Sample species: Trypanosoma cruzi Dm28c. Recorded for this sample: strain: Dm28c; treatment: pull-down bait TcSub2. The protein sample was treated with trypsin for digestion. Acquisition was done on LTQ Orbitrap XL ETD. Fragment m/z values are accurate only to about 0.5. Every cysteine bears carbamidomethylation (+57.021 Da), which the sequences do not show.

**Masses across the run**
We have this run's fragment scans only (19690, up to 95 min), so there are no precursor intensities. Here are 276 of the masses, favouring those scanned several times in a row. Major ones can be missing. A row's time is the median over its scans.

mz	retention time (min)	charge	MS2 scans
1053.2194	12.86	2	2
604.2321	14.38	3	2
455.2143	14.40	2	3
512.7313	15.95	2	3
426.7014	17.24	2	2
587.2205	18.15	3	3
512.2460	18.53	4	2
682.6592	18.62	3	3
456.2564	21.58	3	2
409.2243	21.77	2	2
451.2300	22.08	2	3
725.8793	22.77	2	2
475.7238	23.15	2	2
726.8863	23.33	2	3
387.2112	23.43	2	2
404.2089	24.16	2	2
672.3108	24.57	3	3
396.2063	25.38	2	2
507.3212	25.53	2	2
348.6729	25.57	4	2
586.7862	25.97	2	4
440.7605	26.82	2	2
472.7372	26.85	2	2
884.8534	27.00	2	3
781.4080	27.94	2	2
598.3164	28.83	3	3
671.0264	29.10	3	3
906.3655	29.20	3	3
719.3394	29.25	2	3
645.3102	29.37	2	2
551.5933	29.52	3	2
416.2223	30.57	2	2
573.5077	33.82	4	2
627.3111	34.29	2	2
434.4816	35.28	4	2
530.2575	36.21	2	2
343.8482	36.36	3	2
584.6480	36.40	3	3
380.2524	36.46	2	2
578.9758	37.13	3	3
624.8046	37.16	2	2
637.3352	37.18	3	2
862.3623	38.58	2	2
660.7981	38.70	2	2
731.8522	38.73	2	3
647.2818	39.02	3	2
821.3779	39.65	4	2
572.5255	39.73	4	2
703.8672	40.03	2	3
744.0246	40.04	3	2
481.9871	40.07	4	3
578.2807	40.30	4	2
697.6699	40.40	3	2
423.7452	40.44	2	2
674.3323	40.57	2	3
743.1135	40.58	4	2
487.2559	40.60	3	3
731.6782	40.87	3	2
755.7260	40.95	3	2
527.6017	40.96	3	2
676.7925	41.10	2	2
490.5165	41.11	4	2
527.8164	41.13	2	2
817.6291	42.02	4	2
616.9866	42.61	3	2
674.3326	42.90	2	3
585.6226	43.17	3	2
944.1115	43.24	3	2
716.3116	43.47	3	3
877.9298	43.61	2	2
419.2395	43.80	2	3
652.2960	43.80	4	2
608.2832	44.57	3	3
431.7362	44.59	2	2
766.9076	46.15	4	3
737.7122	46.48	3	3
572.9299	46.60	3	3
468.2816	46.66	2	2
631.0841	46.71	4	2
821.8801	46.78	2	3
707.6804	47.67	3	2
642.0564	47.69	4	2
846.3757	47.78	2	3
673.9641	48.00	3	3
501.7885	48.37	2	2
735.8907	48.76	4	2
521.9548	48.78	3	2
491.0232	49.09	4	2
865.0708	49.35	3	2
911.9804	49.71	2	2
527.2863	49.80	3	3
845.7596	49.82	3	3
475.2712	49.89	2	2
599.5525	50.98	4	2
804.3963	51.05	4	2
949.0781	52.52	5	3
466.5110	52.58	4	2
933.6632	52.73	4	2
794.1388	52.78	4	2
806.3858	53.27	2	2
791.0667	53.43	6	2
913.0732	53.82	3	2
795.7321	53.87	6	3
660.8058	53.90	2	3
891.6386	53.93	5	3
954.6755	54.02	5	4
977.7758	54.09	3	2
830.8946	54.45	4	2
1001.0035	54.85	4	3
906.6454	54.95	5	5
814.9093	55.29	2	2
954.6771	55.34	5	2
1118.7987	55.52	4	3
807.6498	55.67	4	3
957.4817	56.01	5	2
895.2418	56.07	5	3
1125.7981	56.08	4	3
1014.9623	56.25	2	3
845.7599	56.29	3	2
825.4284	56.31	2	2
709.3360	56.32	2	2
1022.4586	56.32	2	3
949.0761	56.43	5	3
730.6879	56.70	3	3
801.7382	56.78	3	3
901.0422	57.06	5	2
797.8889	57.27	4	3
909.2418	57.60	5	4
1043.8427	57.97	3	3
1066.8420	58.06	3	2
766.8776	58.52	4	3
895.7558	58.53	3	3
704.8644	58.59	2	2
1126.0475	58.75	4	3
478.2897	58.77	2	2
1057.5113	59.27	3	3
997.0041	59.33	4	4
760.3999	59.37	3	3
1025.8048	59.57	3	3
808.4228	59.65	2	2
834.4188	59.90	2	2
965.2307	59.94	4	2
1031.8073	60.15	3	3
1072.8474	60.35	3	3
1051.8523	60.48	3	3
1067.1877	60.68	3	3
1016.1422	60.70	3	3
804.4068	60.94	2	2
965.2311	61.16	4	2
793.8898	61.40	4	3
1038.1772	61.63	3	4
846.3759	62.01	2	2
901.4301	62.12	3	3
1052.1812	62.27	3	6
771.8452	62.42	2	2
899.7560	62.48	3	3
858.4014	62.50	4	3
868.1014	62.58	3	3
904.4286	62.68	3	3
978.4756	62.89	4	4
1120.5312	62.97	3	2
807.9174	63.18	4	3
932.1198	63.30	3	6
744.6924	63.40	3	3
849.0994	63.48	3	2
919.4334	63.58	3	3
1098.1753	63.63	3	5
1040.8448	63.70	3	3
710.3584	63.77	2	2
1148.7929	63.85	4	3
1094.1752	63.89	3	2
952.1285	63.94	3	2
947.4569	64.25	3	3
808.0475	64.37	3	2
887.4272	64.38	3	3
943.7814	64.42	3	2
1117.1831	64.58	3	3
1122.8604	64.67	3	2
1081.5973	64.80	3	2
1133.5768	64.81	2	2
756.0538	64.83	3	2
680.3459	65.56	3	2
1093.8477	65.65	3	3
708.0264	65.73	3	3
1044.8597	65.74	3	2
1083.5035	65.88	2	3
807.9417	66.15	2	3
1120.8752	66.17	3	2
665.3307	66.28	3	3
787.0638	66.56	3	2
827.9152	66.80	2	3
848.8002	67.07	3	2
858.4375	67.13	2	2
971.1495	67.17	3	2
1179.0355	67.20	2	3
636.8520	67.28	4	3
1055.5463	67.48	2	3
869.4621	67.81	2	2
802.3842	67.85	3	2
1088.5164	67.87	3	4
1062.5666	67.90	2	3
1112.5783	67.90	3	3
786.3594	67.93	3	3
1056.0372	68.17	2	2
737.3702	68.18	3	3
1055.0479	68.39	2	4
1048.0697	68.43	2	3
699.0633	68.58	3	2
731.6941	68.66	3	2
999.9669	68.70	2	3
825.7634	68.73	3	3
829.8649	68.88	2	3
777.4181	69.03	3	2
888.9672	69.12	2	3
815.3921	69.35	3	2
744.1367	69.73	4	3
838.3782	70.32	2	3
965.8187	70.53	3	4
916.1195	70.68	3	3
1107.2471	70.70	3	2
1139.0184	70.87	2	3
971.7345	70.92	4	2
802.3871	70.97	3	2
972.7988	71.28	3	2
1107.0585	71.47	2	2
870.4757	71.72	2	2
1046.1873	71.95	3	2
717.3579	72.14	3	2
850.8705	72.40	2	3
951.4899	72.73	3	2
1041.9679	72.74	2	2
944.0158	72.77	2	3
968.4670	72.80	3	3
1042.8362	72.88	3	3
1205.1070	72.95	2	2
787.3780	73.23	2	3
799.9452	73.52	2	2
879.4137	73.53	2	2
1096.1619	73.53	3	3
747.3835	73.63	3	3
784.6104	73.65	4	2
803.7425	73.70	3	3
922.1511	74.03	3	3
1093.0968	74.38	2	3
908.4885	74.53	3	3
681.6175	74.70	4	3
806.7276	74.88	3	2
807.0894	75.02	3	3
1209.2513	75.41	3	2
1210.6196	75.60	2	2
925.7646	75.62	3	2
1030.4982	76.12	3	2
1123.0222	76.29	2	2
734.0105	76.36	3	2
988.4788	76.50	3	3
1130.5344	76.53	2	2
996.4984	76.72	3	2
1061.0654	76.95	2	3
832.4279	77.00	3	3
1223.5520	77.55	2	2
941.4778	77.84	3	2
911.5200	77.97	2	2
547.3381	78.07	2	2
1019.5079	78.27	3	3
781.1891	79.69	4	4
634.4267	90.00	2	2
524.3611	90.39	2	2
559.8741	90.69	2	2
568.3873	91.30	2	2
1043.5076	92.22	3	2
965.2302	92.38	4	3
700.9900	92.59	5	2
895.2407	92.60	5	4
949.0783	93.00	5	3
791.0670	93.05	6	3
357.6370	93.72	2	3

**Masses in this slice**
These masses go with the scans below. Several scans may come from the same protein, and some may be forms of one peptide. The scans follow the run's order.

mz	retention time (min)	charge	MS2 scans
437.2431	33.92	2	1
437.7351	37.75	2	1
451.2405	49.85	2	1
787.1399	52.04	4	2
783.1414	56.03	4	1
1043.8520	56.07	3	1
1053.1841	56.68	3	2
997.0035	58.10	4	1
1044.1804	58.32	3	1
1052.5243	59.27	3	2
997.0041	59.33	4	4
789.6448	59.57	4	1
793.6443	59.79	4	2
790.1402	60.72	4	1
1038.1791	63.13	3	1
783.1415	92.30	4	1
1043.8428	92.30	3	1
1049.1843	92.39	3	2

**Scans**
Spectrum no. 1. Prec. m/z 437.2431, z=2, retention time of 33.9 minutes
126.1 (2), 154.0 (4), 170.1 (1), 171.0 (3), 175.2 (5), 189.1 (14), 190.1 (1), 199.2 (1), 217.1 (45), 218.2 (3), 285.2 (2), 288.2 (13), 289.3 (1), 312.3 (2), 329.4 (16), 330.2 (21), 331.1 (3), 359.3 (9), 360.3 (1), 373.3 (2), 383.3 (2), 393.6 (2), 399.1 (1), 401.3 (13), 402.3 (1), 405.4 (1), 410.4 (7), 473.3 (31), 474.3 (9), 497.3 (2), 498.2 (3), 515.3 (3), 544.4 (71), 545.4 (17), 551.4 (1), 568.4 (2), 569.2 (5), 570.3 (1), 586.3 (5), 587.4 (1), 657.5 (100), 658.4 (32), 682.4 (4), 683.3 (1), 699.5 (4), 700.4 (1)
Candidate peptides:
1. SELANAIR - 0.99
From: RNA helicase (TCDM_04204, V5B1V6)
Labelled peaks: y1+ = 175.2 | y2+ = 288.2 | y3+ = 359.3 | y4+ = 473.3 | y5+ = 544.4 | y6+ = 657.5 | y6++ = 329.4 | b2+ = 217.1 | b3+ = 330.2 | b4+ = 401.3 | b5+ = 515.3 | b6+ = 586.3 | b7+ = 699.5 | b3-H2O+ = 312.3 | b5-NH3+ = 498.2 | b6-H2O+ = 568.4 | b6-NH3+ = 569.2 | b7-NH3+ = 682.4 | a2+ = 189.1 | y3+ isotope = 360.3 | b4+ isotope = 402.3 | y4+ isotope = 474.3 | y5+ isotope = 545.4 | b6-NH3+ isotope = 570.3 | b6+ isotope = 587.4 | y6+ isotope = 658.4 | b7-NH3+ isotope = 683.3 | b7+ isotope = 700.4

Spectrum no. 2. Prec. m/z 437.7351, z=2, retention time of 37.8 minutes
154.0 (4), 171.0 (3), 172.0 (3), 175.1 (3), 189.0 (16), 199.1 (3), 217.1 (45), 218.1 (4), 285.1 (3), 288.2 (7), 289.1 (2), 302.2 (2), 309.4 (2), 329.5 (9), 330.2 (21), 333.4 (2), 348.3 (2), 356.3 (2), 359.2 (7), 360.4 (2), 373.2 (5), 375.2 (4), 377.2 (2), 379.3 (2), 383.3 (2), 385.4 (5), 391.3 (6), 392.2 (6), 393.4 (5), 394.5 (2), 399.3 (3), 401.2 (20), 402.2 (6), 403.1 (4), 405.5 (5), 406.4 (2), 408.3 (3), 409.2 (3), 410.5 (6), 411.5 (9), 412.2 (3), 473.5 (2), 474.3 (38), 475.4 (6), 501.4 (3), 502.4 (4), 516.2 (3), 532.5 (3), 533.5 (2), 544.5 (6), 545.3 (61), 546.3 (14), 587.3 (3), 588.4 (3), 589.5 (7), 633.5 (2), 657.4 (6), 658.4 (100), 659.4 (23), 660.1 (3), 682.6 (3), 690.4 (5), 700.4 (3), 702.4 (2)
Compared with scan 1, the neutral mass is about 0.98 Da heavier. Recurring here: scan 1's b2+, b3+, b4+, y1+, y2+ and y3+.
Candidate peptides:
1. SELAN(+0.98)AIR - 0.99
From: RNA helicase (TCDM_04204, V5B1V6)
Labelled peaks: y1+ = 175.1 | y2+ = 288.2 | y3+ = 359.2 | y4+ = 474.3 | y5+ = 545.3 | y6+ = 658.4 | b2+ = 217.1 | b3+ = 330.2 | b4+ = 401.2 | b5+ = 516.2 | b6+ = 587.3 | b7+ = 700.4 | b2-H2O+ = 199.1 | a2+ = 189.0 | a3+ = 302.2 | b4+ isotope = 402.2 | y4+ isotope = 475.4 | y5+ isotope = 546.3 | y6+ isotope = 659.4

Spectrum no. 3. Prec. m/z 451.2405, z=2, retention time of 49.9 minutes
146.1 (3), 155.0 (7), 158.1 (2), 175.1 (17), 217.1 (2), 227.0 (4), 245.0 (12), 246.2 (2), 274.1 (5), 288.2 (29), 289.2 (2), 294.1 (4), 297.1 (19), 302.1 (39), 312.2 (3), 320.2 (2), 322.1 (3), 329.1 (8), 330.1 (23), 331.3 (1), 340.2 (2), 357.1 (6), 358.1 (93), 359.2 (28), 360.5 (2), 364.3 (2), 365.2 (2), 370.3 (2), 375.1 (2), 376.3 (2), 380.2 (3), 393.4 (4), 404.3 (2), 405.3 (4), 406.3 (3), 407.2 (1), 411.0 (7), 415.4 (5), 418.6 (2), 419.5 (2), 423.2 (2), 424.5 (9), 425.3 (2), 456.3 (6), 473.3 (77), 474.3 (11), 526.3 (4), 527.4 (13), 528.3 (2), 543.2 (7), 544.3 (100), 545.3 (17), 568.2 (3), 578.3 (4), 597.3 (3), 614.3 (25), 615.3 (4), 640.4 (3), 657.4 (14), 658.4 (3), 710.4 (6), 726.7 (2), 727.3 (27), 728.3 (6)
Compared with scan 1, this peptide measures about 27.99 Da heavier. The peaks in common include scan 1's y1+, y2+, y3+, y4+, y5+ and y6+. Shifted by that mass: scan 1's b2+ to 245.0, b3+ to 358.1, b5+ to 543.2, b6+ to 614.3, b7+ to 727.3.
Candidate peptides:
1. (+27.99)-SELANAIR - 0.60
2. S(+27.99)ELANAIR - 0.30
The peaks do not settle the modification site.
From: RNA helicase (TCDM_04204, V5B1V6)
Labelled peaks (first sequence): y1+ = 175.1 | y2+ = 288.2 | y3+ = 359.2 | y4+ = 473.3 | y5+ = 544.3 | y6+ = 657.4 | b2+ = 245.0 | b3+ = 358.1 | b5+ = 543.2 | b6+ = 614.3 | b7+ = 727.3 | y4-NH3+ = 456.3 | y5-NH3+ = 527.4 | y6-NH3+ = 640.4 | b2-H2O+ = 227.0 | b3-H2O+ = 340.2 | b6-NH3+ = 597.3 | a3+ = 330.1 | y4+ isotope = 474.3 | y5-NH3+ isotope = 528.3 | y5+ isotope = 545.3 | b6+ isotope = 615.3 | y6+ isotope = 658.4 | b7+ isotope = 728.3

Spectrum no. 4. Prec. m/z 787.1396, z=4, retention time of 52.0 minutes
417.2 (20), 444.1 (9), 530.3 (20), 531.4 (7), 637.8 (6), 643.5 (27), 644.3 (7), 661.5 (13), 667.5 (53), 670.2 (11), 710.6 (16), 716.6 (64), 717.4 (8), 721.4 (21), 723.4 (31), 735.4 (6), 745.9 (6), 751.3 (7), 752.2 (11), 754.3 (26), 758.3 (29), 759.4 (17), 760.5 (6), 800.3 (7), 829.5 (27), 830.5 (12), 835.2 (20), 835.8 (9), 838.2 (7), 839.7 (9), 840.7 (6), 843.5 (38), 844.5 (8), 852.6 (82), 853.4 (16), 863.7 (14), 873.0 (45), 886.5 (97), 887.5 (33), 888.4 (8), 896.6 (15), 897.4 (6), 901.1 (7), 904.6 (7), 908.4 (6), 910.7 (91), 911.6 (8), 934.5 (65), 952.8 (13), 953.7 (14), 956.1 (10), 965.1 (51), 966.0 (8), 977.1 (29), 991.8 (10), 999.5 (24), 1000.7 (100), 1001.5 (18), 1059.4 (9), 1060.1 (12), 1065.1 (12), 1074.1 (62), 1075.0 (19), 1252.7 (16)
Candidate peptides:
1. ENGFEHPSEVQHQALPQAM(+15.99)LGADILAQAK - 0.99
From: RNA helicase (TCDM_04204, V5B1V6)
Labelled peaks: y4+ = 417.2 | y5+ = 530.3 | y6+ = 643.5 | y7+ = 758.3 | y8+ = 829.5 | y9+ = 886.5 | y10+ = 999.5 | y20++ = 1060.1 | b15++ = 852.6 | b16++ = 901.1 | b17++ = 965.1 | b18++ = 1000.7 | b18+++ = 667.5 | b19++ = 1074.1 | b19+++ = 716.6 | b20+++ = 754.3 | b23+++ = 835.2 | b24+++ = 873.0 | b25+++ = 910.7 | b26+++ = 934.5 | b27+++ = 977.1 | b15-H2O++ = 843.5 | b17-H2O++ = 956.1 | b19-H2O++ = 1065.1 | y5+ isotope = 531.4 | y6+ isotope = 644.3 | y7+ isotope = 759.4 | y8+ isotope = 830.5 | y9+ isotope = 887.5

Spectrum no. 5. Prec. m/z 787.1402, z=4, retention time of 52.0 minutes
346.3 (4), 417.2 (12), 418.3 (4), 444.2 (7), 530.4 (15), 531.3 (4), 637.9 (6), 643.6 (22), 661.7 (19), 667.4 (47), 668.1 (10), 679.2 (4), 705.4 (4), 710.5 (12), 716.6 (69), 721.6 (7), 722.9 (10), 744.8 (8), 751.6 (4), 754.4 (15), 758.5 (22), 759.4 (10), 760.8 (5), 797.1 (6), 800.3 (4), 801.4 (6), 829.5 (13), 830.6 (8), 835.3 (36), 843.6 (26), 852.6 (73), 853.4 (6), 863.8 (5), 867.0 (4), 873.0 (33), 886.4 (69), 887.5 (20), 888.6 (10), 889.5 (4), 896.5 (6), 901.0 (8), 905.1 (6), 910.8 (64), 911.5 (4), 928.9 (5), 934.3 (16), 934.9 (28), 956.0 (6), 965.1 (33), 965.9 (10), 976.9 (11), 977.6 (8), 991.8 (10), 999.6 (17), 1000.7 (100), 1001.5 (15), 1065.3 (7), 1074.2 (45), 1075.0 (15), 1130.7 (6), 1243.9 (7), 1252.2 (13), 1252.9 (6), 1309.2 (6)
The same precursor as scan 4 and at about the same time. Shared peaks include scan 4's b26+++, b27+++, y4+, y5+, y7+, y8+, y9+ and y10+.
Candidate peptides:
1. ENGFEHPSEVQHQALPQAM(+15.99)LGADILAQAK - 0.99
From: RNA helicase (TCDM_04204, V5B1V6)
Labelled peaks: y3+ = 346.3 | y4+ = 417.2 | y5+ = 530.4 | y7+ = 758.5 | y8+ = 829.5 | y9+ = 886.4 | y10+ = 999.6 | b15++ = 852.6 | b16++ = 901.0 | b17++ = 965.1 | b18++ = 1000.7 | b18+++ = 667.4 | b19++ = 1074.2 | b19+++ = 716.6 | b20++ = 1130.7 | b20+++ = 754.4 | b23++ = 1252.2 | b23+++ = 835.3 | b24+++ = 873.0 | b25+++ = 910.8 | b26+++ = 934.3 | b27+++ = 976.9 | b15-H2O++ = 843.6 | b17-H2O++ = 956.0 | y6+ or b17+++ = 643.6 | y4+ isotope = 418.3 | y5+ isotope = 531.3 | y7+ isotope = 759.4 | y8+ isotope = 830.6 | y9+ isotope = 887.5

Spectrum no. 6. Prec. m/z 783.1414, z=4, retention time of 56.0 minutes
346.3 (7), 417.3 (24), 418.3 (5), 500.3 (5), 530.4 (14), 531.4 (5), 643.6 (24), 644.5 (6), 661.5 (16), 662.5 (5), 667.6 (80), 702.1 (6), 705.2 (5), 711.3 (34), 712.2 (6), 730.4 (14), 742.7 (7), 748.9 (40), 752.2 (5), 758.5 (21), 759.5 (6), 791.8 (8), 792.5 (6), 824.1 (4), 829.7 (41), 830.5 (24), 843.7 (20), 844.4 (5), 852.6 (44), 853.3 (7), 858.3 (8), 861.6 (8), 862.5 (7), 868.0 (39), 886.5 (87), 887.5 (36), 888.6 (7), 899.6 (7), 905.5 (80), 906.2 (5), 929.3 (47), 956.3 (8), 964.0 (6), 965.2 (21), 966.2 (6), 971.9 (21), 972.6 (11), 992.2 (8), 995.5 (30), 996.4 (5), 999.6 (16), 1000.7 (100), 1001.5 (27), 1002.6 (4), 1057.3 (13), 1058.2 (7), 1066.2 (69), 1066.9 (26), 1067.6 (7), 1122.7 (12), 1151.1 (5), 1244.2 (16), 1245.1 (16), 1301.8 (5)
Relative to scan 4, this peptide measures about 15.99 Da lighter. Recurring here: that scan's b18++, b18+++, y4+, y5+, y6+, y7+, y9+ and y10+. Shifted by that mass, divided by the ion's charge: scan 4's b19++ to 1066.2, b19+++ to 711.3, b20+++ to 748.9, b25+++ to 905.5, b27+++ to 971.9.
Candidate peptides:
1. ENGFEHPSEVQHQALPQAMLGADILAQAK - 0.99
From: RNA helicase (TCDM_04204, V5B1V6)
Labelled peaks: y3+ = 346.3 | y4+ = 417.3 | y5+ = 530.4 | y6+ = 643.6 | y7+ = 758.5 | y9+ = 886.5 | y10+ = 999.6 | y10++ = 500.3 | b15++ = 852.6 | b17++ = 965.2 | b18++ = 1000.7 | b18+++ = 667.6 | b19++ = 1066.2 | b19+++ = 711.3 | b20++ = 1122.7 | b20+++ = 748.9 | b23++ = 1244.2 | b25+++ = 905.5 | b27+++ = 971.9 | b15-H2O++ = 843.7 | y8+ or b23+++ = 829.7 | y4+ isotope = 418.3 | y5+ isotope = 531.4 | y6+ isotope = 644.5 | y7+ isotope = 759.5 | y9+ isotope = 887.5

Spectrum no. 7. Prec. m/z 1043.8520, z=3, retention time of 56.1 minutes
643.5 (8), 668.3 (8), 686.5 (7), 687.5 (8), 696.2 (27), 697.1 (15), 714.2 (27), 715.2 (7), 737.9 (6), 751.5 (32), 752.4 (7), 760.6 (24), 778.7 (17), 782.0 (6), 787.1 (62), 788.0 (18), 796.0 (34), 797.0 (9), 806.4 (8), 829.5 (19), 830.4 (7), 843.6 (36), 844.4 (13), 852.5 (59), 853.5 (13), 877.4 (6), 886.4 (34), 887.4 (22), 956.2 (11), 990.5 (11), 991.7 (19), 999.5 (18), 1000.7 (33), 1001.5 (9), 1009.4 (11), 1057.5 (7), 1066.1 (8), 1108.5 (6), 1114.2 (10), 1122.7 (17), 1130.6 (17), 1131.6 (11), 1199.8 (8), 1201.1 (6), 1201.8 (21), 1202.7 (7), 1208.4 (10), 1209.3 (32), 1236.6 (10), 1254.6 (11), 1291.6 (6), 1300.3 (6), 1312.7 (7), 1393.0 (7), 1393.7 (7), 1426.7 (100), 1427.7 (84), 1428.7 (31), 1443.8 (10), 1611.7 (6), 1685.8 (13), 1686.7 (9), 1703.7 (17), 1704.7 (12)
Same neutral mass as scan 6, in a different charge state and at about the same time. Recurring here: that scan's b15++, b18++, b19++, b20++, y6+, y9+ and y10+.
Candidate peptides:
1. ENGFEHPSEVQHQALPQAMLGADILAQAK - 0.99
From: RNA helicase (TCDM_04204, V5B1V6)
Labelled peaks: y6+ = 643.5 | y8+ = 829.5 | y9+ = 886.4 | y10+ = 999.5 | y11+ = 1130.6 | y12+ = 1201.8 | y14+ = 1426.7 | y23++ = 1208.4 | y27++ = 1443.8 | b6+ = 714.2 | b11+ = 1254.6 | b13++ = 760.6 | b14++ = 796.0 | b15+ = 1703.7 | b15++ = 852.5 | b18++ = 1000.7 | b19++ = 1066.1 | b20++ = 1122.7 | y13-NH3+ = 1312.7 | y23-H2O++ = 1199.8 | b9-H2O+ = 1009.4 | b10-H2O+ = 1108.5 | b11-H2O+ = 1236.6 | b15-H2O++ = 843.6 | b24-H2O++ = 1291.6 | b6-H2O+ or b12++ = 696.2 | y16++ or y23+++ = 806.4 | b6+ isotope = 715.2 | y8+ isotope = 830.4 | y9+ isotope = 887.4 | y11+ isotope = 1131.6 | y12+ isotope = 1202.7 | y14+ isotope = 1427.7 | b15+ isotope = 1704.7

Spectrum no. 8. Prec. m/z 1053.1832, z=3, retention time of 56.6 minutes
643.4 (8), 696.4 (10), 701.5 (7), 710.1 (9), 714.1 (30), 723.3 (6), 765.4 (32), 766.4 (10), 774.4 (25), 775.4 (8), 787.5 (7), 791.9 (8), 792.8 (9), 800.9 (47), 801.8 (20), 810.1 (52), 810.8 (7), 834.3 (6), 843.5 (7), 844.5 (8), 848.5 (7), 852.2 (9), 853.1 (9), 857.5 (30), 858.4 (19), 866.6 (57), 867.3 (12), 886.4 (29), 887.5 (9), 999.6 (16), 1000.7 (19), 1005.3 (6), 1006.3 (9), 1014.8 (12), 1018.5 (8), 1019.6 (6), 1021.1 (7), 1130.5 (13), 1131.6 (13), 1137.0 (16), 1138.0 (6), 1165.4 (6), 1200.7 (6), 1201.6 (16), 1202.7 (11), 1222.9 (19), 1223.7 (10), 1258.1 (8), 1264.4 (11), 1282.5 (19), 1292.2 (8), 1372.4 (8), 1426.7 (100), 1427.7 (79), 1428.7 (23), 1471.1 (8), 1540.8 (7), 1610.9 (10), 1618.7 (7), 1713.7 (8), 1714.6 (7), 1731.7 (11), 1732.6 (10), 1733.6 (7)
Relative to scan 6, this peptide measures about 27.99 Da heavier. The peaks in common include that scan's y6+, y9+ and y10+. Shifted by that mass, divided by the ion's charge: that scan's b15++ to 866.6, b18++ to 1014.8, b23++ to 1258.1.
Candidate peptides:
1. ENGFEHPS(+27.99)EVQHQALPQAMLGADILAQAK - 0.80
From: RNA helicase (TCDM_04204, V5B1V6), if the peptide is right
Labelled peaks: y6+ = 643.4 | y9+ = 886.4 | y10+ = 999.6 | y11+ = 1130.5 | y12+ = 1201.6 | y14+ = 1426.7 | y16+ = 1610.9 | y23++ = 1222.9 | b11+ = 1282.5 | b12++ = 710.1 | b13++ = 774.4 | b14+ = 1618.7 | b14++ = 810.1 | b15+ = 1731.7 | b15++ = 866.6 | b18++ = 1014.8 | b22++ = 1200.7 | b23++ = 1258.1 | b27++ = 1471.1 | b11-H2O+ = 1264.4 | b15-H2O+ = 1713.7 | b15-H2O++ = 857.5 | y14++ or b6+ = 714.1 | b22+++ or b14-H2O++ = 800.9 | y9+ isotope = 887.5 | y12+ isotope = 1202.7 | y14+ isotope = 1427.7 | b15-H2O+ isotope = 1714.6 | b15+ isotope = 1732.6

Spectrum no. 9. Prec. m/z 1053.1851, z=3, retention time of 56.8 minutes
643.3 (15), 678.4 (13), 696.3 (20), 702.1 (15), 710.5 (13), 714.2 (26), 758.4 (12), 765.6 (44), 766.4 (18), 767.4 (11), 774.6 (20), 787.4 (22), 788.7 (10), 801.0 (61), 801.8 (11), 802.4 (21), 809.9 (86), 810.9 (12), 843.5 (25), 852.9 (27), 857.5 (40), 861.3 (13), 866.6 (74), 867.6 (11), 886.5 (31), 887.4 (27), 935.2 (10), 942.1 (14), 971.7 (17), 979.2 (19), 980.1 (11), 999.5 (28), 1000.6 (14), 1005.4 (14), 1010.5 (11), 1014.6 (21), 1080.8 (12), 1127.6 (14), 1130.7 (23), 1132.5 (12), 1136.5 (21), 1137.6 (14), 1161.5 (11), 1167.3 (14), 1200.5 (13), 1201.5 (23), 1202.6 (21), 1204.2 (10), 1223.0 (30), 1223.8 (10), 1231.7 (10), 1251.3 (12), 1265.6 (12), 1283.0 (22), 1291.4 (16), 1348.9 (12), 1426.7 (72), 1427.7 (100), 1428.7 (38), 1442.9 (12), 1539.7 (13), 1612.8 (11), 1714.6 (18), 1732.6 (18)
Relative to scan 6, this peptide measures about 28.00 Da heavier. Recurring here: that scan's y6+, y7+, y9+ and y10+. Shifted by that mass, divided by the ion's charge: scan 6's b15++ to 866.6, b17++ to 979.2, b18++ to 1014.6.
Candidate peptides:
1. ENGFEHPS(+27.99)EVQHQALPQAMLGADILAQAK - 0.80
From: RNA helicase (TCDM_04204, V5B1V6), if the peptide is right
Labelled peaks: y6+ = 643.3 | y7+ = 758.4 | y9+ = 886.5 | y10+ = 999.5 | y11+ = 1130.7 | y12+ = 1201.5 | y14+ = 1426.7 | y15+ = 1539.7 | y23++ = 1223.0 | y24++ = 1291.4 | b12++ = 710.5 | b13++ = 774.6 | b14++ = 809.9 | b15++ = 866.6 | b17++ = 979.2 | b18++ = 1014.6 | b22++ = 1200.5 | b15-H2O++ = 857.5 | b18-H2O++ = 1005.4 | b20-H2O++ = 1127.6 | b6+ or y14++ = 714.2 | b22+++ or b14-H2O++ = 801.0 | b20++ or b10-H2O+ = 1136.5 | y10+ isotope = 1000.6 | y12+ isotope = 1202.6

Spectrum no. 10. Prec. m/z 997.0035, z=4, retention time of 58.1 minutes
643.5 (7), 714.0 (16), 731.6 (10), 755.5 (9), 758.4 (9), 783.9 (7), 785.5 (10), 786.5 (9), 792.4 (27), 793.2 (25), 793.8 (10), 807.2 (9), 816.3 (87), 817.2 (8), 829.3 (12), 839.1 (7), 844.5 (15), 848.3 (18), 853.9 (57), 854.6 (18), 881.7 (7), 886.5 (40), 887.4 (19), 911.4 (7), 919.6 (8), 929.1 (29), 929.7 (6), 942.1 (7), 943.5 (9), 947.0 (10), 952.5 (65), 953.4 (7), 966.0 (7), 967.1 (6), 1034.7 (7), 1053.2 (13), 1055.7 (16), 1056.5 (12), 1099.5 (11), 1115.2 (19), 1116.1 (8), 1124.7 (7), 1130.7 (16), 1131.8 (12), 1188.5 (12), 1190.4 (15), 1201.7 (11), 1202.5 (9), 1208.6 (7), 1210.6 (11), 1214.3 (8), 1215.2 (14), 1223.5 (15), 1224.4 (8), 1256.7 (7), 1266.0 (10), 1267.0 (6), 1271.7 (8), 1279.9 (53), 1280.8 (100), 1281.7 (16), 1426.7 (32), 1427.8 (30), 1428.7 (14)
Relative to scan 6, the neutral mass is about 855.45 Da heavier. Recurring here: scan 6's y6+, y7+ and y9+. Moved by the same mass, divided by the ion's charge: scan 6's b15++ to 1279.9 (b23++ here), b18+++ to 952.5 (b26+++ here), y3+ to 1201.7 (y12+ here).
Candidate peptides:
1. SELANAIREN(+0.98)GFEHPSEVQHQALPQAMLGADILAQAK - 0.75
2. SELAN(+0.98)AIRENGFEHPSEVQHQALPQAMLGADILAQAK - 0.10
The peaks do not settle the modification site.
From: RNA helicase (TCDM_04204, V5B1V6)
Labelled peaks (first sequence): y6+ = 643.5 | y7+ = 758.4 | y8+ = 829.3 | y9+ = 886.5 | y11+ = 1130.7 | y12+ = 1201.7 | y14+ = 1426.7 | y14++ = 714.0 | y23++ = 1208.6 | b10+ = 1099.5 | b14++ = 785.5 | b17++ = 942.1 | b19++ = 1055.7 | b21++ = 1188.5 | b22++ = 1223.5 | b22+++ = 816.3 | b23++ = 1279.9 | b23+++ = 853.9 | b26+++ = 952.5 | b20-H2O++ or b31+++ = 1115.2 | y9+ isotope = 887.4 | y11+ isotope = 1131.8 | y12+ isotope = 1202.5 | y14+ isotope = 1427.8

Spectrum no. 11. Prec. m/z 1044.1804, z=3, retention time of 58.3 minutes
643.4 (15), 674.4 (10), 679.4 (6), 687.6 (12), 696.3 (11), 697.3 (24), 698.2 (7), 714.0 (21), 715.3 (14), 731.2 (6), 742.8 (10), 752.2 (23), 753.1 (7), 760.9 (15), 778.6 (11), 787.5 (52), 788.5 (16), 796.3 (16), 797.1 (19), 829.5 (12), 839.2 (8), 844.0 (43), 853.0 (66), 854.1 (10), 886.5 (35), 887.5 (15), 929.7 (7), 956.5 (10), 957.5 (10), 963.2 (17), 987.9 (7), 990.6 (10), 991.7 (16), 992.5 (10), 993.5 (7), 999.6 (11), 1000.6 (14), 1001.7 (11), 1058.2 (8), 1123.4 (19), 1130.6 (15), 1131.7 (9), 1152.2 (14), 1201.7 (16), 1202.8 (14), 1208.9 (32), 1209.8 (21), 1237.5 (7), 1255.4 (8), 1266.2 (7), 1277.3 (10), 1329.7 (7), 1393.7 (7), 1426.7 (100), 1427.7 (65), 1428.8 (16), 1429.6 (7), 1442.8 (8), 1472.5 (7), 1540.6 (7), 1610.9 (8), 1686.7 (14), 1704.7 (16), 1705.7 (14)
Relative to scan 6, this peptide measures about 0.98 Da heavier. The peaks in common include scan 6's b15++, y6+, y9+ and y10+.
Candidate peptides:
1. EN(+0.98)GFEHPSEVQHQALPQAMLGADILAQAK - 0.98
From: RNA helicase (TCDM_04204, V5B1V6)
Labelled peaks: y6+ = 643.4 | y8+ = 829.5 | y9+ = 886.5 | y10+ = 999.6 | y11+ = 1130.6 | y12+ = 1201.7 | y13+ = 1329.7 | y14+ = 1426.7 | y14++ = 714.0 | y16+ = 1610.9 | y23++ = 1208.9 | y24++ = 1277.3 | b6+ = 715.3 | b11+ = 1255.4 | b13++ = 760.9 | b14++ = 796.3 | b15+ = 1704.7 | b15++ = 853.0 | b20++ = 1123.4 | y16-H2O++ = 797.1 | y18-H2O++ = 929.7 | b11-H2O+ = 1237.5 | b14-H2O++ = 787.5 | b15-H2O+ = 1686.7 | b15-H2O++ = 844.0 | b17-H2O++ = 956.5 | b6-H2O+ or b12++ = 697.3 | y9+ isotope = 887.5 | y11+ isotope = 1131.7 | y12+ isotope = 1202.8 | y14+ isotope = 1427.7 | b15+ isotope = 1705.7

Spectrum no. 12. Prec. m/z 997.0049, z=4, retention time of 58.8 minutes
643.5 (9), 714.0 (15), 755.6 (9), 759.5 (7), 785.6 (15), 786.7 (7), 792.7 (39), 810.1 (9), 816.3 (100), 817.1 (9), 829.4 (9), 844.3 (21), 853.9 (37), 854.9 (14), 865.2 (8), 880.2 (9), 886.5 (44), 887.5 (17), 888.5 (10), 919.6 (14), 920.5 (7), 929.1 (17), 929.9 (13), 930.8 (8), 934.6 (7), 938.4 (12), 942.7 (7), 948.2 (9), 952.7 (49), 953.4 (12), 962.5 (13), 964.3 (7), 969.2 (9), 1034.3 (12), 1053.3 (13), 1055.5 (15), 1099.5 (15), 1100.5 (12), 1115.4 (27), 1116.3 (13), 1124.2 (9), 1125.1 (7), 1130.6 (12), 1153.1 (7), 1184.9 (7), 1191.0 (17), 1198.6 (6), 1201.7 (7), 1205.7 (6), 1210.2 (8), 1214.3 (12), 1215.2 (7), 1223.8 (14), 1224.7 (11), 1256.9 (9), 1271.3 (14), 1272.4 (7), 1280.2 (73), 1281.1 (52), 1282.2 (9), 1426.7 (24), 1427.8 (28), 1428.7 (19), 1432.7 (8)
Compared with scan 11, this peptide measures about 854.47 Da heavier. Recurring here: that scan's y6+, y8+, y9+, y11+, y12+, y14+ and y14++. Shifted by that mass, divided by the ion's charge: that scan's b14++ to 1223.8 (b22++ here), b15++ to 1280.2 (b23++ here).
Candidate peptides:
1. SELANAIREN(+0.98)GFEHPSEVQHQALPQAMLGADILAQAK - 0.70
2. SELAN(+0.98)AIRENGFEHPSEVQHQALPQAMLGADILAQAK - 0.10
The peaks do not settle the modification site.
From: RNA helicase (TCDM_04204, V5B1V6), if the peptide is right
Labelled peaks (first sequence): y6+ = 643.5 | y8+ = 829.4 | y9+ = 886.5 | y11+ = 1130.6 | y12+ = 1201.7 | y14+ = 1426.7 | y14++ = 714.0 | b10+ = 1099.5 | b13+ = 1432.7 | b14++ = 785.6 | b19++ = 1055.5 | b20++ = 1124.2 | b21+++ = 792.7 | b22++ = 1223.8 | b22+++ = 816.3 | b23++ = 1280.2 | b23+++ = 853.9 | b26+++ = 952.7 | b23-H2O++ = 1271.3 | b35+++ or y35+++ = 1256.9 | y9+ isotope = 887.5 | b10+ isotope = 1100.5

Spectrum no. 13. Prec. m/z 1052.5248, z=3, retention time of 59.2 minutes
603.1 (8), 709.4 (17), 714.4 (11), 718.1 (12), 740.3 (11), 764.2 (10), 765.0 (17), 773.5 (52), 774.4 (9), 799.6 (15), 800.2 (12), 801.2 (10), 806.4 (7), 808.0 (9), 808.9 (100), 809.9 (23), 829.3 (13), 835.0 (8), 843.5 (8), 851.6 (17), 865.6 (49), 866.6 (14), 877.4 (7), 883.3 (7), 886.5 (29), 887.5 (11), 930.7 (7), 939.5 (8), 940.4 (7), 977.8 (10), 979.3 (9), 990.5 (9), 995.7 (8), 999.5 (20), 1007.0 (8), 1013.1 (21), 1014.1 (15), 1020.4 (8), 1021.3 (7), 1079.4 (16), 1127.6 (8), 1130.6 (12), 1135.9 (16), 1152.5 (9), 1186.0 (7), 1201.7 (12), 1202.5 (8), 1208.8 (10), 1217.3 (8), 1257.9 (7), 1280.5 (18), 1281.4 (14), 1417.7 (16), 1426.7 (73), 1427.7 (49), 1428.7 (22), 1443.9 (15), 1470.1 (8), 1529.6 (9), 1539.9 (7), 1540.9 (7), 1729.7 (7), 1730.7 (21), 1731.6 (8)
Compared with scan 6, this peptide measures about 26.02 Da heavier. Shared peaks include scan 6's y9+ and y10+. Moved by the same mass, divided by the ion's charge: that scan's b15++ to 865.6, b17++ to 977.8, b19++ to 1079.4, b20++ to 1135.9.
Candidate peptides:
1. (+26.02)-ENGFEHPSEVQHQALPQAMLGADILAQAK - 0.70
From: RNA helicase (TCDM_04204, V5B1V6), if the peptide is right
Labelled peaks: y8+ = 829.3 | y9+ = 886.5 | y10+ = 999.5 | y11+ = 1130.6 | y12+ = 1201.7 | y14+ = 1426.7 | y15+ = 1539.9 | y23++ = 1208.8 | y27++ = 1443.9 | b5+ = 603.1 | b6+ = 740.3 | b10+ = 1152.5 | b11+ = 1280.5 | b12+ = 1417.7 | b12++ = 709.4 | b13++ = 773.5 | b14++ = 808.9 | b15+ = 1729.7 | b15++ = 865.6 | b17++ = 977.8 | b19++ = 1079.4 | b20++ = 1135.9 | b27++ = 1470.1 | y9+ isotope = 887.5 | y12+ isotope = 1202.5 | b11+ isotope = 1281.4 | y14+ isotope = 1427.7 | y15+ isotope = 1540.9

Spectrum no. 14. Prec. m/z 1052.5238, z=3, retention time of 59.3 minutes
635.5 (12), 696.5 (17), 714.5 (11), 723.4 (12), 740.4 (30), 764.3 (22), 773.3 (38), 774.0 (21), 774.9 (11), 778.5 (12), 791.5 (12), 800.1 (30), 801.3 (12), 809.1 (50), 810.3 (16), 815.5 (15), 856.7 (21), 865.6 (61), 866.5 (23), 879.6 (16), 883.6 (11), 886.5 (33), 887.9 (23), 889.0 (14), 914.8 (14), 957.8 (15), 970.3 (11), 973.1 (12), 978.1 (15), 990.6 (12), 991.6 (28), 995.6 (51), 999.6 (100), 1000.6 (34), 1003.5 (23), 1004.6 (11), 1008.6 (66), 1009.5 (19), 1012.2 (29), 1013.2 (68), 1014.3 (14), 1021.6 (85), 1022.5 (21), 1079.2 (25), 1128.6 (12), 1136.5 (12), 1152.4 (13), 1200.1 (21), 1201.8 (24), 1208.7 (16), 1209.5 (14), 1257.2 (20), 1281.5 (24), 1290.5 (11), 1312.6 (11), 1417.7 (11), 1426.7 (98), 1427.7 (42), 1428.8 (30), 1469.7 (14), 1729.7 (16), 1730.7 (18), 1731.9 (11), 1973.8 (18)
Candidate peptides:
1. (+26.02)-ENGFEHPSEVQHQALPQAMLGADILAQAK - 0.25
From: RNA helicase (TCDM_04204, V5B1V6), if the peptide is right
Labelled peaks: y9+ = 886.5 | y10+ = 999.6 | y12+ = 1201.8 | y14+ = 1426.7 | y23++ = 1208.7 | b6+ = 740.4 | b10+ = 1152.4 | b12+ = 1417.7 | b13++ = 773.3 | b14++ = 809.1 | b15+ = 1729.7 | b15++ = 865.6 | b17++ = 978.1 | b18++ = 1013.2 | b19++ = 1079.2 | b23++ = 1257.2 | b27++ = 1469.7 | y10+ isotope = 1000.6 | y14+ isotope = 1427.7 | b15+ isotope = 1730.7

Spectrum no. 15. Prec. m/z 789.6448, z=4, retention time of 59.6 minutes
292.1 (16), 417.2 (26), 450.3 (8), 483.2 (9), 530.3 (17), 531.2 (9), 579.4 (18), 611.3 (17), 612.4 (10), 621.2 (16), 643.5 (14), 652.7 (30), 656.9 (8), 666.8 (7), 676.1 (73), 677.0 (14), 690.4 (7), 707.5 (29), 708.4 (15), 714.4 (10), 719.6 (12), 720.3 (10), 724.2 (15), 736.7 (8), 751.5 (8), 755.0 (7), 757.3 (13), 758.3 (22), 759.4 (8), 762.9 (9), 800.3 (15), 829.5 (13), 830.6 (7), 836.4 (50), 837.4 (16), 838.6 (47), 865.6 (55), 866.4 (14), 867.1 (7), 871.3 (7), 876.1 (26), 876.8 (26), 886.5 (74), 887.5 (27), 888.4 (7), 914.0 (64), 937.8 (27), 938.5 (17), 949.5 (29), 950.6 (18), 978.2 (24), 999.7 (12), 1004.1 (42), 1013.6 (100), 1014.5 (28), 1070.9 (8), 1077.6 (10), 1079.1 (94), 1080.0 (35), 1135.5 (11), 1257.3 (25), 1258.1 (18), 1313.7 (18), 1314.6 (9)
Candidate peptides:
1. (+26.02)-ENGFEHPSEVQHQALPQAMLGADILAQAK - 0.25
From: RNA helicase (TCDM_04204, V5B1V6), if the peptide is right
Labelled peaks: y4+ = 417.2 | y5+ = 530.3 | y6+ = 643.5 | y7+ = 758.3 | y8+ = 829.5 | y9+ = 886.5 | y10+ = 999.7 | y18++ = 938.5 | b15++ = 865.6 | b17++ = 978.2 | b17+++ = 652.7 | b18++ = 1013.6 | b18+++ = 676.1 | b19++ = 1079.1 | b23++ = 1257.3 | b23+++ = 838.6 | b24++ = 1313.7 | b28+++ = 1004.1 | b16++ or b25+++ = 914.0 | b20++ or b10-NH3+ = 1135.5 | y7+ isotope = 759.4 | y8+ isotope = 830.6 | y9+ isotope = 887.5

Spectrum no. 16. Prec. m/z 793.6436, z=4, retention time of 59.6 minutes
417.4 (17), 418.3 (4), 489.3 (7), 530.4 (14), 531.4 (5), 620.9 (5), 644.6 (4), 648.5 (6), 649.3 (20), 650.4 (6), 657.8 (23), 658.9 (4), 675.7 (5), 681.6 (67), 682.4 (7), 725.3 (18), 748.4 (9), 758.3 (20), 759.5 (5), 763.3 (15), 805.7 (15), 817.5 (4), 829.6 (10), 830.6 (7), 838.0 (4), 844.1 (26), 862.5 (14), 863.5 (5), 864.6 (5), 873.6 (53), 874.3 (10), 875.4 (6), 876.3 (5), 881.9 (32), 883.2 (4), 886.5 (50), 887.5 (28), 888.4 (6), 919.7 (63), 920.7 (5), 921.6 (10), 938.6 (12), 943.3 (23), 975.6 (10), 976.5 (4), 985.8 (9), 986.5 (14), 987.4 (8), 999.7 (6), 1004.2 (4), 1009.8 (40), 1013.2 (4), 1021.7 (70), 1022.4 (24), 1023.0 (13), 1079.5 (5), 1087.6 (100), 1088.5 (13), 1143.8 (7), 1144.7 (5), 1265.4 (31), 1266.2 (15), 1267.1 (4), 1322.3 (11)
Candidate peptides:
1. (+42.01)-ENGFEHPSEVQHQALPQAMLGADILAQAK - 0.45
From: RNA helicase (TCDM_04204, V5B1V6), if the peptide is right
Labelled peaks: y4+ = 417.4 | y5+ = 530.4 | y7+ = 758.3 | y8+ = 829.6 | y9+ = 886.5 | y10+ = 999.7 | y18++ = 938.6 | b15++ = 873.6 | b17+++ = 657.8 | b18++ = 1021.7 | b18+++ = 681.6 | b19+++ = 725.3 | b20++ = 1143.8 | b23++ = 1265.4 | b23+++ = 844.1 | b24+++ = 881.9 | b22+++ or y16++ = 805.7 | b17++ or b27+++ = 985.8 | y4+ isotope = 418.3 | y5+ isotope = 531.4 | y7+ isotope = 759.5 | y9+ isotope = 887.5

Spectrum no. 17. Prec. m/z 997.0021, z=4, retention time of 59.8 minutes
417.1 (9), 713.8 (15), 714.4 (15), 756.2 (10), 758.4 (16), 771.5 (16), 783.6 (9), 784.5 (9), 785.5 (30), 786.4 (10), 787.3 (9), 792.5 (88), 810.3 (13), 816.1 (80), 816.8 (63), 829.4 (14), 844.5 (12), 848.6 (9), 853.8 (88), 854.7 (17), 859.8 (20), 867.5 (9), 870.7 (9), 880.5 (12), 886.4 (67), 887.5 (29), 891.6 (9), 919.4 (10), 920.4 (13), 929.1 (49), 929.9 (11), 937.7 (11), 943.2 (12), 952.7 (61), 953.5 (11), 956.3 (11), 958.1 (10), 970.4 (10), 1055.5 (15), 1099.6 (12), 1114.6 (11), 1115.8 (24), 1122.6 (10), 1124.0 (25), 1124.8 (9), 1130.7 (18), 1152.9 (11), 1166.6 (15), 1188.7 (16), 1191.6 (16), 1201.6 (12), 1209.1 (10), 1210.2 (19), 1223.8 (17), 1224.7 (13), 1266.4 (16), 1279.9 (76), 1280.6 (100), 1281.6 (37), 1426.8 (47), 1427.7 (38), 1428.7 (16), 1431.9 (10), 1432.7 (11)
Against scan 11, this peptide measures about 854.46 Da heavier. Recurring here: that scan's y8+, y9+, y11+, y12+, y14+ and y23++. Shifted by that mass, divided by the ion's charge: scan 11's b14++ to 1223.8 (b22++ here), b15++ to 1279.9 (b23++ here).
Candidate peptides:
1. SELANAIREN(+0.98)GFEHPSEVQHQALPQAMLGADILAQAK - 0.75
2. SELAN(+0.98)AIRENGFEHPSEVQHQALPQAMLGADILAQAK - 0.10
The peaks do not settle the modification site.
From: RNA helicase (TCDM_04204, V5B1V6)
Labelled peaks (first sequence): y4+ = 417.1 | y7+ = 758.4 | y8+ = 829.4 | y9+ = 886.4 | y11+ = 1130.7 | y12+ = 1201.6 | y14+ = 1426.8 | y23++ = 1209.1 | b10+ = 1099.6 | b13+ = 1432.7 | b14++ = 785.5 | b19++ = 1055.5 | b20++ = 1124.0 | b21+++ = 792.5 | b22++ = 1223.8 | b22+++ = 816.1 | b23++ = 1279.9 | b23+++ = 853.8 | b25+++ = 929.1 | b26+++ = 952.7 | y9+ isotope = 887.5 | y14+ isotope = 1427.7

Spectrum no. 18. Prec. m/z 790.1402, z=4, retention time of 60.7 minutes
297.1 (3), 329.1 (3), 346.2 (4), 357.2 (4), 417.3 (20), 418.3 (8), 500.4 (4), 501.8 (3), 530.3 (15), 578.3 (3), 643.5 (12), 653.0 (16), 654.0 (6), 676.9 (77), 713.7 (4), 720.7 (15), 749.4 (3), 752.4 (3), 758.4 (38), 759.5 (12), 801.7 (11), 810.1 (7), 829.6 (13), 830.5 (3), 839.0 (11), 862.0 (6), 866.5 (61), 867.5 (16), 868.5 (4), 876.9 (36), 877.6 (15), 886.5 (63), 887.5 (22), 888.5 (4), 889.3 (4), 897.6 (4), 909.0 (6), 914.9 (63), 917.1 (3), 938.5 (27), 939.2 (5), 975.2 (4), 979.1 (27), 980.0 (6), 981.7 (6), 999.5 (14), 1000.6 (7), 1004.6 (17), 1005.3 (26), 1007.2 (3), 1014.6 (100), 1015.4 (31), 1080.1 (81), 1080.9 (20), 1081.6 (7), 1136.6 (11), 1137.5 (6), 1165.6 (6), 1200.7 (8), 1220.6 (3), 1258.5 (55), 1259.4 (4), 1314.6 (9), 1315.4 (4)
Candidate peptides:
1. ENGFEHPS(+27.99)EVQHQALPQAMLGADILAQAK - 0.40
2. (+27.99)-ENGFEHPSEVQHQALPQAMLGADILAQAK - 0.25
The peaks do not settle the modification site.
From: RNA helicase (TCDM_04204, V5B1V6), if the peptide is right
Labelled peaks (first sequence): y3+ = 346.2 | y4+ = 417.3 | y5+ = 530.3 | y6+ = 643.5 | y7+ = 758.4 | y8+ = 829.6 | y9+ = 886.5 | y10+ = 999.5 | y10++ = 500.4 | y18++ = 938.5 | b15++ = 866.5 | b16++ = 914.9 | b17++ = 979.1 | b17+++ = 653.0 | b18++ = 1014.6 | b18+++ = 676.9 | b19++ = 1080.1 | b19+++ = 720.7 | b20++ = 1136.6 | b22++ = 1200.7 | b23++ = 1258.5 | b24++ = 1314.6 | b24+++ = 876.9 | y3-NH3+ = 329.1 | y4+ isotope = 418.3 | y7+ isotope = 759.5 | y8+ isotope = 830.5 | y9+ isotope = 887.5 | y10+ isotope = 1000.6

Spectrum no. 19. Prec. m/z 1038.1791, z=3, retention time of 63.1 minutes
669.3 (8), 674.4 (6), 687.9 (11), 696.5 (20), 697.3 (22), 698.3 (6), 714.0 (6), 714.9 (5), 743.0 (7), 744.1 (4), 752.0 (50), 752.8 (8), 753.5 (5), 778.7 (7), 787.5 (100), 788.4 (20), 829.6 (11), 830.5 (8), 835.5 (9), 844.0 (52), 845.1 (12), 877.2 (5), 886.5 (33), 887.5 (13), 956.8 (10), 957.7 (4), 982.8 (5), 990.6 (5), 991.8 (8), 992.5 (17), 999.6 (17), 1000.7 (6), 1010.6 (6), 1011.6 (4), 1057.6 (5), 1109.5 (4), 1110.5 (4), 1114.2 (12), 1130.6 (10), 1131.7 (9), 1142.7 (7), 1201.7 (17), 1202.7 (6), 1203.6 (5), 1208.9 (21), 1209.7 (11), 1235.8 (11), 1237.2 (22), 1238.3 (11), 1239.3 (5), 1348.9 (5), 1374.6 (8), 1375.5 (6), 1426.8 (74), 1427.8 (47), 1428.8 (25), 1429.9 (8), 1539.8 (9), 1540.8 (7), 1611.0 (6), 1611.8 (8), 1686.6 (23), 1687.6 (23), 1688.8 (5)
Against scan 7, this peptide measures about 17.02 Da lighter. The peaks in common include that scan's y9+, y10+, y11+, y12+ and y14+. Moved by the same mass, divided by the ion's charge: scan 7's b6+ to 697.3, b13++ to 752.0, b14++ to 787.5, b15+ to 1686.6, b15++ to 844.0.
Candidate peptides:
1. EN(-17.03)GFEHPSEVQHQALPQAMLGADILAQAK - 0.65
From: RNA helicase (TCDM_04204, V5B1V6), if the peptide is right
Labelled peaks: y9+ = 886.5 | y10+ = 999.6 | y11+ = 1130.6 | y12+ = 1201.7 | y14+ = 1426.8 | y14++ = 714.0 | y15+ = 1539.8 | y16+ = 1611.0 | y23++ = 1208.9 | b6+ = 697.3 | b10+ = 1109.5 | b12+ = 1374.6 | b12++ = 687.9 | b13++ = 752.0 | b14++ = 787.5 | b15+ = 1686.6 | b15++ = 844.0 | b17++ = 956.8 | b18++ = 991.8 | b19++ = 1057.6 | b20++ = 1114.2 | b21++ = 1142.7 | b23++ = 1235.8 | b25++ = 1348.9 | a6+ = 669.3 | b6+ isotope = 698.3 | y9+ isotope = 887.5 | y10+ isotope = 1000.7 | y11+ isotope = 1131.7 | y12+ isotope = 1202.7 | b12+ isotope = 1375.5 | y14+ isotope = 1427.8 | y15+ isotope = 1540.8 | b15+ isotope = 1687.6

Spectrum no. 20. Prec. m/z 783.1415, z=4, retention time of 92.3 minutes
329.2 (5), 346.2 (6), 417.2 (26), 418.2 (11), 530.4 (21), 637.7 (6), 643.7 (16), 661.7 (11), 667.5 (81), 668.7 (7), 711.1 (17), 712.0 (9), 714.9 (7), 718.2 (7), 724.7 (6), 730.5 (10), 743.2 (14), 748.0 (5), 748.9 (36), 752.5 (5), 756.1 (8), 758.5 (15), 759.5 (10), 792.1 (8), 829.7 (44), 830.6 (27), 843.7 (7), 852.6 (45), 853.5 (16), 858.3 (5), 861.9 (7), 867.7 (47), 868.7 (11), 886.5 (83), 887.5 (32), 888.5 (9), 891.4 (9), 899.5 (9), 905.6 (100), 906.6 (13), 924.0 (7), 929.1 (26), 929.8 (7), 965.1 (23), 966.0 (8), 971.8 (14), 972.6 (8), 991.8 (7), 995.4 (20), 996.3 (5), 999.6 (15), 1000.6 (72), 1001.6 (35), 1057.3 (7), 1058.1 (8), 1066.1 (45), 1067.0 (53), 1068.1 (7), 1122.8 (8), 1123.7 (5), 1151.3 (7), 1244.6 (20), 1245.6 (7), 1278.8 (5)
Same precursor as scan 6, but 36 min later. The peaks in common include scan 6's b25+++, b27+++, y3+, y4+, y5+, y7+, y9+ and y10+.
Candidate peptides:
1. ENGFEHPSEVQHQALPQAMLGADILAQAK - 0.99
From: RNA helicase (TCDM_04204, V5B1V6)
Labelled peaks: y3+ = 346.2 | y4+ = 417.2 | y5+ = 530.4 | y7+ = 758.5 | y9+ = 886.5 | y10+ = 999.6 | b15++ = 852.6 | b17++ = 965.1 | b18++ = 1000.6 | b18+++ = 667.5 | b19++ = 1066.1 | b19+++ = 711.1 | b20++ = 1122.8 | b20+++ = 748.9 | b23++ = 1244.6 | b24+++ = 867.7 | b25+++ = 905.6 | b26+++ = 929.1 | b27+++ = 971.8 | y3-NH3+ = 329.2 | y6+ or b17+++ = 643.7 | y8+ or b23+++ = 829.7 | y9+ isotope = 887.5

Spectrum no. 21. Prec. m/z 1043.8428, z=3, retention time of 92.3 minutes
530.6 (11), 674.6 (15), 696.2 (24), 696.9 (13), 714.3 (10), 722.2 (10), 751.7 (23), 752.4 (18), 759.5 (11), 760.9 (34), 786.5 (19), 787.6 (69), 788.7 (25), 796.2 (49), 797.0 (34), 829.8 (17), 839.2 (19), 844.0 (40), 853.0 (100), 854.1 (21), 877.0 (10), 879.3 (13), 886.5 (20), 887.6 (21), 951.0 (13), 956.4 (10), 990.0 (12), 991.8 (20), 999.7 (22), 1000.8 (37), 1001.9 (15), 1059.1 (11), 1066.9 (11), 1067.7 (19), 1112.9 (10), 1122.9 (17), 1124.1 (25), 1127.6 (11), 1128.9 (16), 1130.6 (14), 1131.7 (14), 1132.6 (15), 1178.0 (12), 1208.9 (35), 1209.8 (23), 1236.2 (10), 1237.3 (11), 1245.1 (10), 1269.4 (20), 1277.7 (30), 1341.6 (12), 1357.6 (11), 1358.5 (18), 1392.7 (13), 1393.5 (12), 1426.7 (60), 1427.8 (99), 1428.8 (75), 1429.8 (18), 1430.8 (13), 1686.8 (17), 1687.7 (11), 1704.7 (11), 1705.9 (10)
Same precursor as scan 7, but 36 min later. The peaks in common include that scan's b6+, b14++, b18++, b20++, y9+, y10+, y11+ and y14+.
Candidate peptides:
1. ENGFEHPSEVQHQALPQAMLGADILAQAK - 0.90
From: RNA helicase (TCDM_04204, V5B1V6)
Labelled peaks: y5+ = 530.6 | y9+ = 886.5 | y10+ = 999.7 | y11+ = 1130.6 | y14+ = 1426.7 | y23++ = 1208.9 | y25++ = 1341.6 | b6+ = 714.3 | b14++ = 796.2 | b18++ = 1000.8 | b20++ = 1122.9 | b25++ = 1357.6 | b26++ = 1392.7

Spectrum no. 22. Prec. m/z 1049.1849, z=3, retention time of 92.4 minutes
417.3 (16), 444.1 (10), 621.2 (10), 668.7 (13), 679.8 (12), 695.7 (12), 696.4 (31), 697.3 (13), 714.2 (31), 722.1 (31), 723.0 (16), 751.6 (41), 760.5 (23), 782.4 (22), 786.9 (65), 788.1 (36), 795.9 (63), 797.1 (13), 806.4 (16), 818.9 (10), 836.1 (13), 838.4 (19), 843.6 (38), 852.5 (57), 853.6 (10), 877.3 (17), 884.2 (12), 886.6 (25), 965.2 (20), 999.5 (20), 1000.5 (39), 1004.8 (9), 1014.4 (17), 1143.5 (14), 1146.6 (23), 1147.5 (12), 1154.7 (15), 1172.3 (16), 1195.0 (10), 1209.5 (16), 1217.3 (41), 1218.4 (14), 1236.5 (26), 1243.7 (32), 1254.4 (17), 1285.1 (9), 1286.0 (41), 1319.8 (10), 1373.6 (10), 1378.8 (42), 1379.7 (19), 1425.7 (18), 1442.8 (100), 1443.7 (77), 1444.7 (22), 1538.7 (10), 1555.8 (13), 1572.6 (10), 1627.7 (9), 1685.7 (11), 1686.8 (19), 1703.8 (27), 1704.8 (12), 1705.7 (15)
The same neutral mass as scan 5, in a different charge state, but 40 min later. Recurring here: that scan's b15++, b17++, b18++, y4+, y9+ and y10+.
Candidate peptides:
1. ENGFEHPSEVQHQALPQAM(+15.99)LGADILAQAK - 0.90
From: RNA helicase (TCDM_04204, V5B1V6)
Labelled peaks: y4+ = 417.3 | y9+ = 886.6 | y10+ = 999.5 | y11+ = 1146.6 | y14+ = 1442.8 | y14++ = 722.1 | y15+ = 1555.8 | y24++ = 1285.1 | b6+ = 714.2 | b11+ = 1254.4 | b12++ = 696.4 | b13++ = 760.5 | b14++ = 795.9 | b15+ = 1703.8 | b15++ = 852.5 | b17++ = 965.2 | b18++ = 1000.5 | b22++ = 1195.0 | y14-NH3+ = 1425.7 | b11-H2O+ = 1236.5 | b12-H2O+ = 1373.6 | b14-H2O+ = 1572.6 | b14-H2O++ = 786.9 | b15-H2O+ = 1685.7 | b15-H2O++ = 843.6 | y11+ isotope = 1147.5 | y14+ isotope = 1443.7 | b15+ isotope = 1704.8

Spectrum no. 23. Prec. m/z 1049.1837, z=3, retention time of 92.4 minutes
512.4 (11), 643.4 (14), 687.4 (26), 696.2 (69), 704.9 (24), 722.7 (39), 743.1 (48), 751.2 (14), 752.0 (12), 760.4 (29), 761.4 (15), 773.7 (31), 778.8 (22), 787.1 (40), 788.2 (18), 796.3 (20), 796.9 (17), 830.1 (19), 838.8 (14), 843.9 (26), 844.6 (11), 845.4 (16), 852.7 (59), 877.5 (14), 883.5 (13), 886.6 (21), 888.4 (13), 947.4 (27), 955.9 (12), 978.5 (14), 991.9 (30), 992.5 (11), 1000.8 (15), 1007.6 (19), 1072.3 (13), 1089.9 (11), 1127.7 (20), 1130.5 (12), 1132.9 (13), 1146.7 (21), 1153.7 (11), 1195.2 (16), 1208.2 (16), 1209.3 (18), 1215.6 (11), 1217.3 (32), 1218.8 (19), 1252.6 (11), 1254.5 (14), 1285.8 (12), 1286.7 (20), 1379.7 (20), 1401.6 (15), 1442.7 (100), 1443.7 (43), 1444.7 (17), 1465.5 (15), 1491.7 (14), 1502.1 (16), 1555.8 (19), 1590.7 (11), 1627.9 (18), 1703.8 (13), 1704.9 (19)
The same neutral mass as scan 4, in a different charge state, but 40 min later. Recurring here: that scan's b15++, y6+ and y9+.
Candidate peptides:
1. ENGFEHPSEVQHQALPQAM(+15.99)LGADILAQAK - 0.90
From: RNA helicase (TCDM_04204, V5B1V6)
Labelled peaks: y6+ = 643.4 | y9+ = 886.6 | y11+ = 1146.7 | y14+ = 1442.7 | y15+ = 1555.8 | b11+ = 1254.5 | b13++ = 760.4 | b14+ = 1590.7 | b15+ = 1703.8 | b15++ = 852.7 | b20++ = 1130.5 | y5-H2O+ = 512.4 | b14-H2O++ = 787.1 | b17-H2O++ = 955.9 | y14+ isotope = 1443.7

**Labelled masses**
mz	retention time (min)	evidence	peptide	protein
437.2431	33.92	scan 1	SELANAIR	RNA helicase (V5B1V6)
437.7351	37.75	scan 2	SELAN(+0.98)AIR	RNA helicase (V5B1V6)
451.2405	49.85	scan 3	(+27.99)-SELANAIR (site uncertain)	RNA helicase (V5B1V6)
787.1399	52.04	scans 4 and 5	ENGFEHPSEVQHQALPQAM(+15.99)LGADILAQAK	RNA helicase (V5B1V6)
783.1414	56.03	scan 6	ENGFEHPSEVQHQALPQAMLGADILAQAK	RNA helicase (V5B1V6)
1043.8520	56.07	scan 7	ENGFEHPSEVQHQALPQAMLGADILAQAK	RNA helicase (V5B1V6)
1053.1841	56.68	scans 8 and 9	ENGFEHPS(+27.99)EVQHQALPQAMLGADILAQAK (uncertain)	RNA helicase (V5B1V6), if the peptide is right
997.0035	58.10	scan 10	SELANAIREN(+0.98)GFEHPSEVQHQALPQAMLGADILAQAK (site uncertain)	RNA helicase (V5B1V6)
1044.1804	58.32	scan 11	EN(+0.98)GFEHPSEVQHQALPQAMLGADILAQAK	RNA helicase (V5B1V6)
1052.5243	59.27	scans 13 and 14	(+26.02)-ENGFEHPSEVQHQALPQAMLGADILAQAK (uncertain)	RNA helicase (V5B1V6), if the peptide is right
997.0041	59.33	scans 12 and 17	SELANAIREN(+0.98)GFEHPSEVQHQALPQAMLGADILAQAK (site uncertain)	RNA helicase (V5B1V6)
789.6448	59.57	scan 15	(+26.02)-ENGFEHPSEVQHQALPQAMLGADILAQAK (only a guess)	RNA helicase (V5B1V6), if the peptide is right
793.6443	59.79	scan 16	(+42.01)-ENGFEHPSEVQHQALPQAMLGADILAQAK (only a guess)	RNA helicase (V5B1V6), if the peptide is right
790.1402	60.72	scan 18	ENGFEHPS(+27.99)EVQHQALPQAMLGADILAQAK (only a guess)	RNA helicase (V5B1V6), if the peptide is right
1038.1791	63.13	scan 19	EN(-17.03)GFEHPSEVQHQALPQAMLGADILAQAK (uncertain)	RNA helicase (V5B1V6), if the peptide is right
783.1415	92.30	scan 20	ENGFEHPSEVQHQALPQAMLGADILAQAK	RNA helicase (V5B1V6)
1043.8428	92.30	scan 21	ENGFEHPSEVQHQALPQAMLGADILAQAK	RNA helicase (V5B1V6)
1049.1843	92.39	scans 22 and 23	ENGFEHPSEVQHQALPQAM(+15.99)LGADILAQAK	RNA helicase (V5B1V6)

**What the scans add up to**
- Scans 1, 2, 3, 4, 5, 6, 7, 10, 11, 17, 20, 21, 22 and 23: 3 peptides of RNA helicase (TCDM_04204, V5B1V6). These scans cover residues 46-82 of its 436 residues. Scans 8, 9, 12, 13, 14, 15, 16, 18 and 19 may belong here too.